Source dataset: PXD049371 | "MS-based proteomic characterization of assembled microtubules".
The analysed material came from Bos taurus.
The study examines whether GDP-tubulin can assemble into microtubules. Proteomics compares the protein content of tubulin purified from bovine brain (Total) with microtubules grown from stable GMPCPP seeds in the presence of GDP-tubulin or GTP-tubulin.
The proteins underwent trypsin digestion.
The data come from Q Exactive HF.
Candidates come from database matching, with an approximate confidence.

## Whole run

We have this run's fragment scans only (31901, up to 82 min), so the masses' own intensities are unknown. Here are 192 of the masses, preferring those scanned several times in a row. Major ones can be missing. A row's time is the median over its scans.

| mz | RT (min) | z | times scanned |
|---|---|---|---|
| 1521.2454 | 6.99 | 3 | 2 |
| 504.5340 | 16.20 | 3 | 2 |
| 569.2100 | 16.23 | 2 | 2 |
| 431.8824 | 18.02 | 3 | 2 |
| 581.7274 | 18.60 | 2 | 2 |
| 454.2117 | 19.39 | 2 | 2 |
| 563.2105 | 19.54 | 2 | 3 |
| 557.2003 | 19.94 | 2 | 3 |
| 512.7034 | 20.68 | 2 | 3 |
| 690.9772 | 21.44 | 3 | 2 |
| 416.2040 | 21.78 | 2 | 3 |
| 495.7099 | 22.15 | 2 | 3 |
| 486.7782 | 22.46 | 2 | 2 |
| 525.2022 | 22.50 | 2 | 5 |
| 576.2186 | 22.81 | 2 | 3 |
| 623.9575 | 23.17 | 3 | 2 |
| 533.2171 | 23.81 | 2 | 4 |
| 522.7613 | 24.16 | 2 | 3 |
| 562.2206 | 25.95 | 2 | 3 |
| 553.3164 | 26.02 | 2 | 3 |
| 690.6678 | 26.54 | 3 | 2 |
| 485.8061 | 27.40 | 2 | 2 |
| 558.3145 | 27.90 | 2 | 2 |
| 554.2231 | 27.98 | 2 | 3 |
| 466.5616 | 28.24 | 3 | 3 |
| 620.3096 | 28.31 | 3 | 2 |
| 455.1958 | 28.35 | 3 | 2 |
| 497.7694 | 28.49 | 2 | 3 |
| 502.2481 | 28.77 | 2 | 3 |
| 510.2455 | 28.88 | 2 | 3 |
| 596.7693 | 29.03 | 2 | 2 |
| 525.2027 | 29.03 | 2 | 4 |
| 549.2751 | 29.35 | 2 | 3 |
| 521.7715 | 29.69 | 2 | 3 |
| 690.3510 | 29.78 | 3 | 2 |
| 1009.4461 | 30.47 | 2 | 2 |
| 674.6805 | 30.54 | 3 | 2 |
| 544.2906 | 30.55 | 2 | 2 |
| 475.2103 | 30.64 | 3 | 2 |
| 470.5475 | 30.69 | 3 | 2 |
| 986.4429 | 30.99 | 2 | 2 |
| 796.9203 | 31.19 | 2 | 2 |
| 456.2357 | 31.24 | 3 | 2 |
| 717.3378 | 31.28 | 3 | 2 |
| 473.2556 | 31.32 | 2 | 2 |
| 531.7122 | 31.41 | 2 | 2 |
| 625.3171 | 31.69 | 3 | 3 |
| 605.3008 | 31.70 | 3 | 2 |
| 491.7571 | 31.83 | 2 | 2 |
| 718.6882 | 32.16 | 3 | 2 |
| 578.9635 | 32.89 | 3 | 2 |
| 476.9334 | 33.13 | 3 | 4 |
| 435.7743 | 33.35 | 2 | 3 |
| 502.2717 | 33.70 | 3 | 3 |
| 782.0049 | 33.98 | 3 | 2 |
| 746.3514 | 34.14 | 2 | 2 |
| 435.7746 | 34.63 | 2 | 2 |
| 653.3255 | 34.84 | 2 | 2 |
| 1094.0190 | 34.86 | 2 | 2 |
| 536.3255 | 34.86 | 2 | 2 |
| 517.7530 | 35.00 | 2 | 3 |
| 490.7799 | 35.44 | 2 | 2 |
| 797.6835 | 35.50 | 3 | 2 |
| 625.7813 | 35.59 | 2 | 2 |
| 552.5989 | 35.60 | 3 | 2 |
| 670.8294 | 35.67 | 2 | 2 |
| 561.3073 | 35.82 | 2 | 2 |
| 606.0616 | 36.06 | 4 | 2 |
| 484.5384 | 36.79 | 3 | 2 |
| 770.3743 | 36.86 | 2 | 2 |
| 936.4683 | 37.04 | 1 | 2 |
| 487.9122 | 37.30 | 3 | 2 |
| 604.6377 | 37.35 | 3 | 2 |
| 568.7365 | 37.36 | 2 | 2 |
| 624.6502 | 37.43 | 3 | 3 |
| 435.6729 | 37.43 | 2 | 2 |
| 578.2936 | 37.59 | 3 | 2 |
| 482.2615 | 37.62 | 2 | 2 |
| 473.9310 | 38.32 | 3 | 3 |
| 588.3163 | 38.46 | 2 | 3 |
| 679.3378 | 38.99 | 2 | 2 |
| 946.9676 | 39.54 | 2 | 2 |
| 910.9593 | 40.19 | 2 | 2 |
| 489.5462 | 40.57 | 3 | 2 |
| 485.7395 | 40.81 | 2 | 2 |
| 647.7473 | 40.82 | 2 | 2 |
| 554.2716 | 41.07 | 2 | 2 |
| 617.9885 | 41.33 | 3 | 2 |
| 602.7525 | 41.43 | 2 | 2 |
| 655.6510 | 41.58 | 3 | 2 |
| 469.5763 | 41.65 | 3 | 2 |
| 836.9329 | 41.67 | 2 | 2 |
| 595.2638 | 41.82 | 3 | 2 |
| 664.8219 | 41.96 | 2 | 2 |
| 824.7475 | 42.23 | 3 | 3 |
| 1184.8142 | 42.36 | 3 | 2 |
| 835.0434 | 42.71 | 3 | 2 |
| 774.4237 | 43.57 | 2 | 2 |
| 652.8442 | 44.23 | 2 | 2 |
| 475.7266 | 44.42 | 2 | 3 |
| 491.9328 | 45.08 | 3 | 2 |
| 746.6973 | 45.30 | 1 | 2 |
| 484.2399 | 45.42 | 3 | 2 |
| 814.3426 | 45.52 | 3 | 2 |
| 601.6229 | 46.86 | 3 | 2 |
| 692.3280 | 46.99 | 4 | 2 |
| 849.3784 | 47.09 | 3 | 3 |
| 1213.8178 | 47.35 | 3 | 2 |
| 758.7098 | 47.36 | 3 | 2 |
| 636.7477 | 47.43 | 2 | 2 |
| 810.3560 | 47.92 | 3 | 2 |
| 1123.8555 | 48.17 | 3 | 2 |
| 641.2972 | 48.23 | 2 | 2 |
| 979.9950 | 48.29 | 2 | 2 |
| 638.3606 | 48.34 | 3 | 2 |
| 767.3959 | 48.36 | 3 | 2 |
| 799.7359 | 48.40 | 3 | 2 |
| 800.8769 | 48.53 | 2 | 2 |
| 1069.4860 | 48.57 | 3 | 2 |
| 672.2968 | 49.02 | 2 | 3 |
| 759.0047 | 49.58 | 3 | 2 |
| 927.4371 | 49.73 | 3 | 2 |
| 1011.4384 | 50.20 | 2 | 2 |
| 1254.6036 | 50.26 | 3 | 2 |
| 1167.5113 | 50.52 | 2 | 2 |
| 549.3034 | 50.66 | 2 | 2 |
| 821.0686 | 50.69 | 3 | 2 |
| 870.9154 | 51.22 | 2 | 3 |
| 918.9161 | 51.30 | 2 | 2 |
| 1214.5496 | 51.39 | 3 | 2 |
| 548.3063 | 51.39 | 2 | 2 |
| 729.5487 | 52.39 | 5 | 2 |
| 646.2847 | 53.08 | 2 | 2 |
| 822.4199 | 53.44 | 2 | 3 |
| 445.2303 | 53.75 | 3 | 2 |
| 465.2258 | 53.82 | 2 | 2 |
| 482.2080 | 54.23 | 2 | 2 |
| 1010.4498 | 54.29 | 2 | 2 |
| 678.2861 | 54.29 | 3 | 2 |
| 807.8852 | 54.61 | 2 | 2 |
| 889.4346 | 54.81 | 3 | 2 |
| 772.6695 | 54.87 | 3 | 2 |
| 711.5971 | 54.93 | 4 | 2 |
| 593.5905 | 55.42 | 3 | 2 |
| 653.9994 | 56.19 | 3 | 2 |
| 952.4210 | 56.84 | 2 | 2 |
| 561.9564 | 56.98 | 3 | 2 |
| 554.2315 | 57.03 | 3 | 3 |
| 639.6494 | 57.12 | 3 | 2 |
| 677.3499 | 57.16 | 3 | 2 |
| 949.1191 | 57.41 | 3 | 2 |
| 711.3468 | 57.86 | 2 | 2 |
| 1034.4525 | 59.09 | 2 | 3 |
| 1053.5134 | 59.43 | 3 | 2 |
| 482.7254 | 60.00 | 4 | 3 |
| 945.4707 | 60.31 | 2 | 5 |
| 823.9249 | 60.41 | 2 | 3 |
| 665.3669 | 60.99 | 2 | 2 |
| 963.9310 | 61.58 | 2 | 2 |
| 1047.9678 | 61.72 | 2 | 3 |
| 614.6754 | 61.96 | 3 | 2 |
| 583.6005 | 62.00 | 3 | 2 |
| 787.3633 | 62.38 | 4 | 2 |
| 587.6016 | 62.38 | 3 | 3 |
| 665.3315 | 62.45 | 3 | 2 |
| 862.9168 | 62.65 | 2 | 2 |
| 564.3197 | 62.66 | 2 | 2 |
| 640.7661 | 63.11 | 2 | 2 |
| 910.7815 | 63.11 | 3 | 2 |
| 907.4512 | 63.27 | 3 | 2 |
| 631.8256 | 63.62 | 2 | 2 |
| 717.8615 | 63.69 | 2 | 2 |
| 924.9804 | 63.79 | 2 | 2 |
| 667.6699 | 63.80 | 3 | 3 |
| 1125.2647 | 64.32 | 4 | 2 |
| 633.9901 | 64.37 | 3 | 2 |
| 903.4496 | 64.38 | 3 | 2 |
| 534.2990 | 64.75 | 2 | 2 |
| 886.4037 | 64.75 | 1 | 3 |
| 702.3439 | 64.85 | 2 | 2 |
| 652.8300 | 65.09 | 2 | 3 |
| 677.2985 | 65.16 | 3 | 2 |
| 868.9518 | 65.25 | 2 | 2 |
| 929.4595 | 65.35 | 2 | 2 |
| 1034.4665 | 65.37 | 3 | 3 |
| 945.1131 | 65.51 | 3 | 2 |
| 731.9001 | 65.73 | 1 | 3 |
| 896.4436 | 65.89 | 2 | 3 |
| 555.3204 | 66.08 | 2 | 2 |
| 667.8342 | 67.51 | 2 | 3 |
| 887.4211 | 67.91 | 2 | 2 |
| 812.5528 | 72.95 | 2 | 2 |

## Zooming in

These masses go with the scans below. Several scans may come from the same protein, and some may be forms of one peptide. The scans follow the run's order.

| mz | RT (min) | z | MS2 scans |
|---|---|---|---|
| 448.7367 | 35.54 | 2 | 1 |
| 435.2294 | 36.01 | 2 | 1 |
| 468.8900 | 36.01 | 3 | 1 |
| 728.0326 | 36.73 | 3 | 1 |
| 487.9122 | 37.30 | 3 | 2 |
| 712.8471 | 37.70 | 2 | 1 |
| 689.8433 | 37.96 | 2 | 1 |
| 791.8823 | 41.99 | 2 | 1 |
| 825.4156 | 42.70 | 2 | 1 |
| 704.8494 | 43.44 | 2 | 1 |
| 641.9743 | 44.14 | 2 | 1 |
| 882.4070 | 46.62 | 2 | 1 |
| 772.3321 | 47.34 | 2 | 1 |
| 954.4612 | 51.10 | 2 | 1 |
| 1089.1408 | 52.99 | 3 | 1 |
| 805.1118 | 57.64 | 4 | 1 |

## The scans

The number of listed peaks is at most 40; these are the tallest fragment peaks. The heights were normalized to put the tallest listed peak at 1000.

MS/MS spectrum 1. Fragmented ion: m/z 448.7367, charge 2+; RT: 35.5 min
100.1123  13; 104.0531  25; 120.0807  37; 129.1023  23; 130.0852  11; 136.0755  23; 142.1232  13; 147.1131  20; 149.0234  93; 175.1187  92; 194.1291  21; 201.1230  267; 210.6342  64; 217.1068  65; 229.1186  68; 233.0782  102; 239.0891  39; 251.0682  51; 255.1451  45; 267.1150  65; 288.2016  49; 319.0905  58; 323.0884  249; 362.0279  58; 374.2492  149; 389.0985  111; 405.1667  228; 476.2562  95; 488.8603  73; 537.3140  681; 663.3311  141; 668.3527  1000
Assigned peaks:
104.0531 → imm. M
136.0755 → imm. Y
175.1187 → y1
201.1230 → a2
229.1186 → b2
374.2492 → y3
537.3140 → y4
668.3527 → y5
Assignment: DLMYAKR
Probability correct: 0.90
Not ruled out: n/a
From: Tubulin alpha-1B chain (P81947) (or a close relative)

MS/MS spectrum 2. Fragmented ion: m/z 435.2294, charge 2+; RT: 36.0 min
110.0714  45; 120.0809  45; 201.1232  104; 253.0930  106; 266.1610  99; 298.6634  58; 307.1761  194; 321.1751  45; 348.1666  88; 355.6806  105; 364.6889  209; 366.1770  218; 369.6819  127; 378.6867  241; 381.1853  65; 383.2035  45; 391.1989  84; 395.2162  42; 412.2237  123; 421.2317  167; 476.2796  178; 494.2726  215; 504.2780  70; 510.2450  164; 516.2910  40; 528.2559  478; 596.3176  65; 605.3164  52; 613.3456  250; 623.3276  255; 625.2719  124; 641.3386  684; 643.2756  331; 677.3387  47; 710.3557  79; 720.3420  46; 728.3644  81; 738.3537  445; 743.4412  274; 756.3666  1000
Assigned peaks:
201.1232 → a2
321.1751 → y5 2+
369.6819 → y6-H2O 2+
378.6867 → y6 2+
510.2450 → y4-H2O
528.2559 → y4
641.3386 → y5
738.3537 → y6-H2O
756.3666 → y6
Assignment: LDLM[+15.9949]YAK
Probability correct: 0.40
Not ruled out: n/a
From: Tubulin alpha-3 chain (TUBA3, Q32KN8), if the peptide is right

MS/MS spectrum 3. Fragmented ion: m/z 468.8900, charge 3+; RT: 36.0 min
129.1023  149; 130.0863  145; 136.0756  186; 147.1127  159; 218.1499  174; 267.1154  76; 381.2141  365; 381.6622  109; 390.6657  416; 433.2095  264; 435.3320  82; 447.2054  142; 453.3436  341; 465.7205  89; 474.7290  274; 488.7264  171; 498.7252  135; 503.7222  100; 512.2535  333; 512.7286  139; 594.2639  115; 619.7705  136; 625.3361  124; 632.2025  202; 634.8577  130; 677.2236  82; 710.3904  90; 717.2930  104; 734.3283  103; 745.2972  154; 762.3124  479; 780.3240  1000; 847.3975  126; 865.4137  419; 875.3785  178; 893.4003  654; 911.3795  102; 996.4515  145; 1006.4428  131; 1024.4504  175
Assigned peaks:
129.1023 → y1-H2O
130.0863 → y1-NH3
136.0756 → imm. Y
147.1127 → y1
218.1499 → y2
381.2141 → y3
381.6622 → b6-H2O 2+
390.6657 → b6 2+
447.2054 → b7 2+
503.7222 → b8-H2O 2+
512.2535 → y4
512.7286 → b8 2+
594.2639 → b9 2+
625.3361 → y5
762.3124 → b6-H2O
780.3240 → b6
865.4137 → a7
893.4003 → b7
996.4515 → a8
1006.4428 → b8-H2O
1024.4504 → b8
Assignment: LDHKFDLMYAK and an aluminium ion in place of three protons (+23.958 Da), position not fixed by the fragments
Probability correct: 0.90
Not ruled out: n/a
From: Tubulin alpha-1B chain (P81947) (or a close relative)

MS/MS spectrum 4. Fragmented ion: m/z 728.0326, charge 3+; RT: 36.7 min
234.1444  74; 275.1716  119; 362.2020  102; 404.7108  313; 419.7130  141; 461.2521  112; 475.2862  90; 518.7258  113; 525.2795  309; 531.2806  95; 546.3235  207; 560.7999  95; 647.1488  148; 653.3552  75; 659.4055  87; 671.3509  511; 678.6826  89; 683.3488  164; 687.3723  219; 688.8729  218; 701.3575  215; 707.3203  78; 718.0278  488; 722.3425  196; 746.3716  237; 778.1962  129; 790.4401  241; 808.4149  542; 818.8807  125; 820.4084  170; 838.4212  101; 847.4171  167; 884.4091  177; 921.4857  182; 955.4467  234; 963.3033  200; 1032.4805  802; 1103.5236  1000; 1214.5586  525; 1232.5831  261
Assigned peaks:
404.7108 → b6 2+
461.2521 → b7 2+
525.2795 → b8 2+
546.3235 → y5
560.7999 → b9 2+
653.3552 → b5-H2O
671.3509 → b5
808.4149 → b6
818.8807 → b14 2+
921.4857 → b7
Assignment: [+42.0106]-MREIVHIQAGQC[+57.0215]GNQIGTK
Probability correct: 0.35
Not ruled out: n/a
From: Tubulin beta-6 chain (TUBB6, Q2HJ81), if the peptide is right

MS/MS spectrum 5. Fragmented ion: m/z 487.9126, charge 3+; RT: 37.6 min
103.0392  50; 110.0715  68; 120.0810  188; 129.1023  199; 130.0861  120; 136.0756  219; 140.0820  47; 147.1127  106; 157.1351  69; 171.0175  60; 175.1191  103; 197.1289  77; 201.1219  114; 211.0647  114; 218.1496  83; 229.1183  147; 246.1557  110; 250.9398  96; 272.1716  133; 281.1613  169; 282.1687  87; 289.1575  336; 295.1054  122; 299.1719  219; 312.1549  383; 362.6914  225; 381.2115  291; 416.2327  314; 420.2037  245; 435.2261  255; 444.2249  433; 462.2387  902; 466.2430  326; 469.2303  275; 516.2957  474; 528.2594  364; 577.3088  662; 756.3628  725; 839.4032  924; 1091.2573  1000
Assigned peaks: no ion series assigned
Assignment: none found

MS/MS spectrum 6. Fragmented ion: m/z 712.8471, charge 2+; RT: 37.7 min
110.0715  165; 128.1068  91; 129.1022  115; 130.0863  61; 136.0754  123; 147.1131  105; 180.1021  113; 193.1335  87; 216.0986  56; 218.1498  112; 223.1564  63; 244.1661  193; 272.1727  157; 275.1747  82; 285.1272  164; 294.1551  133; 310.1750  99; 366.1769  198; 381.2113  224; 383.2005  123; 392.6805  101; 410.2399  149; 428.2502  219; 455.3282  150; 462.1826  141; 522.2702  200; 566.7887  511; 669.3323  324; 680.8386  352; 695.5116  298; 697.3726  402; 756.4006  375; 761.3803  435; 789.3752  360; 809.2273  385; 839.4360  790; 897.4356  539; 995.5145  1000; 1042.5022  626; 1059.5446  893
Against scan 3, this peptide measures about 20.03 Da heavier. Shared peaks include scan 3's y1, y2 and y3.
Assigned peaks:
110.0715 → imm. H
129.1022 → y1-H2O
130.0863 → y1-NH3
136.0754 → imm. Y
147.1131 → y1
218.1498 → y2
366.1769 → b3
381.2113 → y3
392.6805 → b6 2+
522.2702 → b4
669.3323 → b5
897.4356 → b7
995.5145 → y8-CH4SO
1042.5022 → y8-NH3
Assignment: LDHK[+27.9949]FDLM[+15.9949]YAK
Probability correct: 0.85
Not ruled out: n/a
From: Tubulin alpha-1B chain (P81947) (or a close relative)

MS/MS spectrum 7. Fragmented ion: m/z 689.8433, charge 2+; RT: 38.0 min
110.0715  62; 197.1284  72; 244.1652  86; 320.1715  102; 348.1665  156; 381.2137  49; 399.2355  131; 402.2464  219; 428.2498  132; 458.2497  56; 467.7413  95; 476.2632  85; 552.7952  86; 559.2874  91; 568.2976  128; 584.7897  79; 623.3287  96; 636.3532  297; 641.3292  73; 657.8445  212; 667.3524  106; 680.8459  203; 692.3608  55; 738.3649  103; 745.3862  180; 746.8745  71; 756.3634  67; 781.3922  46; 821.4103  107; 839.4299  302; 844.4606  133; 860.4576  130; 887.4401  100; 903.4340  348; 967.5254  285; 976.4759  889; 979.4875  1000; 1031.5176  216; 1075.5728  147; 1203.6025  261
Relative to scan 6, the neutral mass is about 46.01 Da lighter. Recurring here: scan 6's y3. Moved by the same mass: that scan's b4 to 476.2632, b5 to 623.3287.
Assigned peaks:
110.0715 → imm. H
320.1715 → a3
348.1665 → b3
381.2137 → y3
458.2497 → b4-H2O
476.2632 → b4
552.7952 → y9-CH4SO 2+
584.7897 → y9 2+
623.3287 → b5
641.3292 → y5
657.8445 → parent-CH4SO 2+
680.8459 → parent-H2O 2+
692.3608 → y6-CH4SO
738.3649 → b6
756.3634 → y6
839.4299 → y7-CH4SO
903.4340 → y7
967.5254 → y8-CH4SO
1031.5176 → y8
Assignment: LD[-18.0106]HKFDLM[+15.9949]YAK
Probability correct: 0.85
Not ruled out: n/a
From: Tubulin alpha-1B chain (P81947) (or a close relative)

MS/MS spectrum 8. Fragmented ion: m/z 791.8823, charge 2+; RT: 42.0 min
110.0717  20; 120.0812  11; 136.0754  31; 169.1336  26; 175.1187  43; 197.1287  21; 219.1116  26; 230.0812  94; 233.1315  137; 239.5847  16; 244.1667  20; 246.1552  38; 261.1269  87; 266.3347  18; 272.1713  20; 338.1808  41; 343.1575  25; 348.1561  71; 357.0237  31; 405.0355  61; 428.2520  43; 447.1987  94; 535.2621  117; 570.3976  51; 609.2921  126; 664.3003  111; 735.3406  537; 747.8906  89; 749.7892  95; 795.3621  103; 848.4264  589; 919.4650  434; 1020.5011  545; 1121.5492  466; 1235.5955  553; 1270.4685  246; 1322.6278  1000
Assigned peaks: no ion series assigned
Assignment: unidentified

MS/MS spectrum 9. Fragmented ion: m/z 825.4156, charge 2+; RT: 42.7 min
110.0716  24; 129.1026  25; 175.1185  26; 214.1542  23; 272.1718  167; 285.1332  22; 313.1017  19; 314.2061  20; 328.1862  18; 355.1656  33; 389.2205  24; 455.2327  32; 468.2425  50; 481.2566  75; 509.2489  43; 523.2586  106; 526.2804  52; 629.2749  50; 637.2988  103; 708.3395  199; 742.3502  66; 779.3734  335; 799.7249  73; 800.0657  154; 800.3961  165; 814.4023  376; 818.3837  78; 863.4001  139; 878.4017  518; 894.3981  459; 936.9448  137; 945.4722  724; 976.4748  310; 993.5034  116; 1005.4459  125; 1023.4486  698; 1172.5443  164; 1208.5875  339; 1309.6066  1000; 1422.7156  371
Assigned peaks:
175.1185 → y1
214.1542 → a2
314.2061 → int(LIS)
523.2586 → y4
637.2988 → y5
708.3395 → y6
779.3734 → y7
894.3981 → y8
1005.4459 → y9-H2O
1023.4486 → y9
Assignment: QLISGKEDAANNYAR
Probability correct: 0.99
Not ruled out: n/a
From: Tubulin alpha-1C chain (TUBA1C, Q3ZCJ7)

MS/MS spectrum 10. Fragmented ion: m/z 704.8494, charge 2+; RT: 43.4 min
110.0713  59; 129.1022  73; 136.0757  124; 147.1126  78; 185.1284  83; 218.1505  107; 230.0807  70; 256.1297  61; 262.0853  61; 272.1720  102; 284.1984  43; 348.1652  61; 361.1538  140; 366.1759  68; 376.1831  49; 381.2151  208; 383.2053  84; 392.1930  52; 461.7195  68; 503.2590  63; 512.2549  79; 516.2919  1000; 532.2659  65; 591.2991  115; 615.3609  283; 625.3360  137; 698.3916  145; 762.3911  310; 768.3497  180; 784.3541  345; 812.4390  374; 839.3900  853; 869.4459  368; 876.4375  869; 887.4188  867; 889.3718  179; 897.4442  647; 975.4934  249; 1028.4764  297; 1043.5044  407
Compared with scan 6, the neutral mass is about 16.00 Da lighter. Recurring here: that scan's b3, b7, y1, y2 and y3.
Assigned peaks:
110.0713 → imm. H
129.1022 → y1-H2O
136.0757 → imm. Y
147.1126 → y1
218.1505 → y2
348.1652 → b3-H2O
366.1759 → b3
376.1831 → int(FDL)
381.2151 → y3
512.2549 → y4
625.3360 → y5
784.3541 → b6
869.4459 → a7
887.4188 → y7
897.4442 → b7
1028.4764 → b8
1043.5044 → y8
Assignment: LDHK[+27.9949]FDLMYAK
Probability correct: 0.90
Not ruled out: n/a
From: Tubulin alpha-1B chain (P81947) (or a close relative)

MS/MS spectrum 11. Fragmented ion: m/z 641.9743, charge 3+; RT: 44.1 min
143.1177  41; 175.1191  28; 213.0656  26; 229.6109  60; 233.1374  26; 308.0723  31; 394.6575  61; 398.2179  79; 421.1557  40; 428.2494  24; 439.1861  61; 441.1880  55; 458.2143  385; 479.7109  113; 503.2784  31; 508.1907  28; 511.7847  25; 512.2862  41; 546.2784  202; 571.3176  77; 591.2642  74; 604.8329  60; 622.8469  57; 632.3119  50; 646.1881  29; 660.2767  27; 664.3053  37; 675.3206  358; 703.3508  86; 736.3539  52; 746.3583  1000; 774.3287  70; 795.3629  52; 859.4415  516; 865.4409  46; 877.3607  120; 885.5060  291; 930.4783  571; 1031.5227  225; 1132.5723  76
Assigned peaks: no ion series assigned
Assignment: not identified

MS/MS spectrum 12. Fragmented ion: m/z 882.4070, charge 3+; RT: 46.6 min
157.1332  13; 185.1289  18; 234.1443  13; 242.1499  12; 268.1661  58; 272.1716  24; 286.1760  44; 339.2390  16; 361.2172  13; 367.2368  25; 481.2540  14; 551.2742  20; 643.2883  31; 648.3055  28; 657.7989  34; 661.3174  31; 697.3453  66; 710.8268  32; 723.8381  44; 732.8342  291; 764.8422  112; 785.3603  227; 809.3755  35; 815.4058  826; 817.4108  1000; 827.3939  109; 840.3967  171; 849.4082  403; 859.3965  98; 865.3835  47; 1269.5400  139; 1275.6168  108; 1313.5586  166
Assigned peaks: no ion series assigned
Assignment: none found

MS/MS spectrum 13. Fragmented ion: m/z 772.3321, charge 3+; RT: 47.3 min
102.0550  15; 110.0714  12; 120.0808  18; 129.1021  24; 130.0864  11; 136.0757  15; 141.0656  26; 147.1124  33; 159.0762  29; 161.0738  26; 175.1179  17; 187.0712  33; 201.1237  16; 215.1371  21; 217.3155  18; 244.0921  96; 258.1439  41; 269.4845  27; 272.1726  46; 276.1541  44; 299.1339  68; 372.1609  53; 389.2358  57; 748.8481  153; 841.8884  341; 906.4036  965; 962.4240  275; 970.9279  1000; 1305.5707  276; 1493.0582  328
Assigned peaks:
102.0550 → imm. E
120.0808 → imm. F
129.1021 → y1-H2O
130.0864 → y1-NH3
147.1124 → y1
159.0762 → a2
187.0712 → b2
244.0921 → b3
258.1439 → y2-H2O
276.1541 → y2
389.2358 → y3
748.8481 → y13 2+
841.8884 → y15 2+
906.4036 → y16 2+
962.4240 → y17-NH3 2+
970.9279 → y17 2+
Assignment: GEGMEEGEFSEAREDMAALEK
Probability correct: 0.90
Not ruled out: n/a
From: Tubulin alpha-1B chain (P81947) (or a close relative)

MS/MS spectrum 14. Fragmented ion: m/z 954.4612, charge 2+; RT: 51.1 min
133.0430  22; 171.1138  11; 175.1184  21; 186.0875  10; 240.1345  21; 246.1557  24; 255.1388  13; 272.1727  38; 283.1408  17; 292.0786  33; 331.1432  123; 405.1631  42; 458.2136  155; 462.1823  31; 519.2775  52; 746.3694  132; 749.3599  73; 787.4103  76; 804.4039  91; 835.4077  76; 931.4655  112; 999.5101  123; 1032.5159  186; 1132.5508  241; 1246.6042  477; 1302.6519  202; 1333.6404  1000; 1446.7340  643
Assigned peaks:
133.0430 → imm. C(cam)
171.1138 → b2
175.1184 → y1
246.1557 → y2
292.0786 → int(C[+57.0215]M)
331.1432 → b3
405.1631 → int(C[+57.0215]ML)
462.1823 → b4
1246.6042 → y11
1333.6404 → y12
1446.7340 → y13
Assignment: AVC[+57.0215]MLSNTTAVAE[+57.0215]AWAR
Probability correct: 0.35
Not ruled out: n/a
From: Tubulin alpha-1C chain (TUBA1C, Q3ZCJ7), if the peptide is right

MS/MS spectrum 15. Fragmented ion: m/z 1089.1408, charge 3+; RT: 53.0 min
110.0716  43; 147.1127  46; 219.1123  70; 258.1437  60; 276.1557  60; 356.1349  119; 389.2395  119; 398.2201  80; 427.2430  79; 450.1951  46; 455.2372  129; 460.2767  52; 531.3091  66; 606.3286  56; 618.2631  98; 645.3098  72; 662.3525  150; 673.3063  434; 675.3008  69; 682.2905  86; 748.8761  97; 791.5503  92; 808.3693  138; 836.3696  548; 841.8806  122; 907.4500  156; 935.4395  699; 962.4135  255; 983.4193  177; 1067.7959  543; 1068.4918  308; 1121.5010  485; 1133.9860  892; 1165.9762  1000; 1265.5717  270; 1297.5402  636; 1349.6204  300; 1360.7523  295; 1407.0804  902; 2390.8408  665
Compared with scan 13, this peptide measures about 950.43 Da heavier. Recurring here: that scan's y1, y2, y3 and y15 2+.
Assigned peaks:
110.0716 → imm. H
147.1127 → y1
219.1123 → b2
258.1437 → y2-H2O
276.1557 → y2
356.1349 → int(HW[+31.9898])
389.2395 → y3
427.2430 → a4
455.2372 → b4
460.2767 → y4
531.3091 → y5
618.2631 → int(VHW[+31.9898]Y)
645.3098 → a5
662.3525 → y6
673.3063 → b5
808.3693 → a6
836.3696 → b6
841.8806 → y15 2+
935.4395 → b7
962.4135 → y17-NH3 2+
983.4193 → y25 3+
1121.5010 → b9
1133.9860 → y21-CH4SO 2+
1165.9762 → y21 2+
1349.6204 → y12
Assignment: AFVHW[+31.9898]YVGEGM[+15.9949]EEGEFSEAREDMAALEK
Probability correct: 0.90
Not ruled out: n/a
From: Tubulin alpha-1B chain (P81947) (or a close relative)

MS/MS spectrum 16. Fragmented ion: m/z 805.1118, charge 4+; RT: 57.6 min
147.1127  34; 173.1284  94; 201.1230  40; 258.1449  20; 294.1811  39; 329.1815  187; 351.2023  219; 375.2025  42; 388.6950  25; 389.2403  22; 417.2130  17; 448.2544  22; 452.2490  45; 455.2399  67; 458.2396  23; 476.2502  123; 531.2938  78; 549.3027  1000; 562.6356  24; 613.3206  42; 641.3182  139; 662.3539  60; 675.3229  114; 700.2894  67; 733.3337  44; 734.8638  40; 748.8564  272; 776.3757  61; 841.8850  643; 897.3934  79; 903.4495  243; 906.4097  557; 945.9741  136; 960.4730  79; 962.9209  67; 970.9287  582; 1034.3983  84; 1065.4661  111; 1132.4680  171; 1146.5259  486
Compared with scan 13, this peptide measures about 902.44 Da heavier. Recurring here: that scan's y1, y3, y13 2+, y15 2+ and y17 2+. Shifted by that mass: that scan's b3 to 1146.5259 (b10 here).
Assigned peaks:
147.1127 → y1
258.1449 → y2-H2O
389.2403 → y3
455.2399 → b4
613.3206 → a5
641.3182 → b5
662.3539 → y6
675.3229 → y12 2+
748.8564 → y13 2+
841.8850 → y15 2+
903.4495 → b7
960.4730 → b8
970.9287 → y17 2+
1146.5259 → b10
Assignment: AFVHWYVGEGMEEGEFSEAREDMAALEK
Probability correct: 0.90
Not ruled out: n/a
From: Tubulin alpha-1B chain (P81947) (or a close relative)

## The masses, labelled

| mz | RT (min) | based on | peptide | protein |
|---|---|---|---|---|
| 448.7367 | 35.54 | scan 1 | DLMYAKR | Tubulin alpha-1B chain (P81947) (or a close relative) |
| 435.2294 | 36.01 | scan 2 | LDLM[+15.9949]YAK (only a guess) | TUBA3, if the peptide is right |
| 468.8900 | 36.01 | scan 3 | LDHKFDLMYAK and an aluminium ion in place of three protons (+23.958 Da), position not fixed by the fragments | Tubulin alpha-1B chain (P81947) (or a close relative) |
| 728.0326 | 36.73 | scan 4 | [+42.0106]-MREIVHIQAGQC[+57.0215]GNQIGTK (only a guess) | TUBB6, if the peptide is right |
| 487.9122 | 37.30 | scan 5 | no label | - |
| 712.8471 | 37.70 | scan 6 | LDHK[+27.9949]FDLM[+15.9949]YAK | Tubulin alpha-1B chain (P81947) (or a close relative) |
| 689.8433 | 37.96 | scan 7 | LD[-18.0106]HKFDLM[+15.9949]YAK | Tubulin alpha-1B chain (P81947) (or a close relative) |
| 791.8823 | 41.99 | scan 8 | no label | - |
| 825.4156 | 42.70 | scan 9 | QLISGKEDAANNYAR | TUBA1C |
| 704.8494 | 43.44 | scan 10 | LDHK[+27.9949]FDLMYAK | Tubulin alpha-1B chain (P81947) (or a close relative) |
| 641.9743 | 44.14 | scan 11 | no label | - |
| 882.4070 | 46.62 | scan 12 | no label | - |
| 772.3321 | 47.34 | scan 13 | GEGMEEGEFSEAREDMAALEK | Tubulin alpha-1B chain (P81947) (or a close relative) |
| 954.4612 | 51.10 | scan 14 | AVC[+57.0215]MLSNTTAVAE[+57.0215]AWAR (only a guess) | TUBA1C, if the peptide is right |
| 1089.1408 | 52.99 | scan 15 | AFVHW[+31.9898]YVGEGM[+15.9949]EEGEFSEAREDMAALEK | Tubulin alpha-1B chain (P81947) (or a close relative) |
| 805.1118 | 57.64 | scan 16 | AFVHWYVGEGMEEGEFSEAREDMAALEK | Tubulin alpha-1B chain (P81947) (or a close relative) |

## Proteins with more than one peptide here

- Scans 1, 3, 6, 7, 10, 13, 15 and 16: 4 peptides of Tubulin alpha-1B chain (P81947). These scans cover residues 391-430 of its 451 residues. Each could also come from a close relative.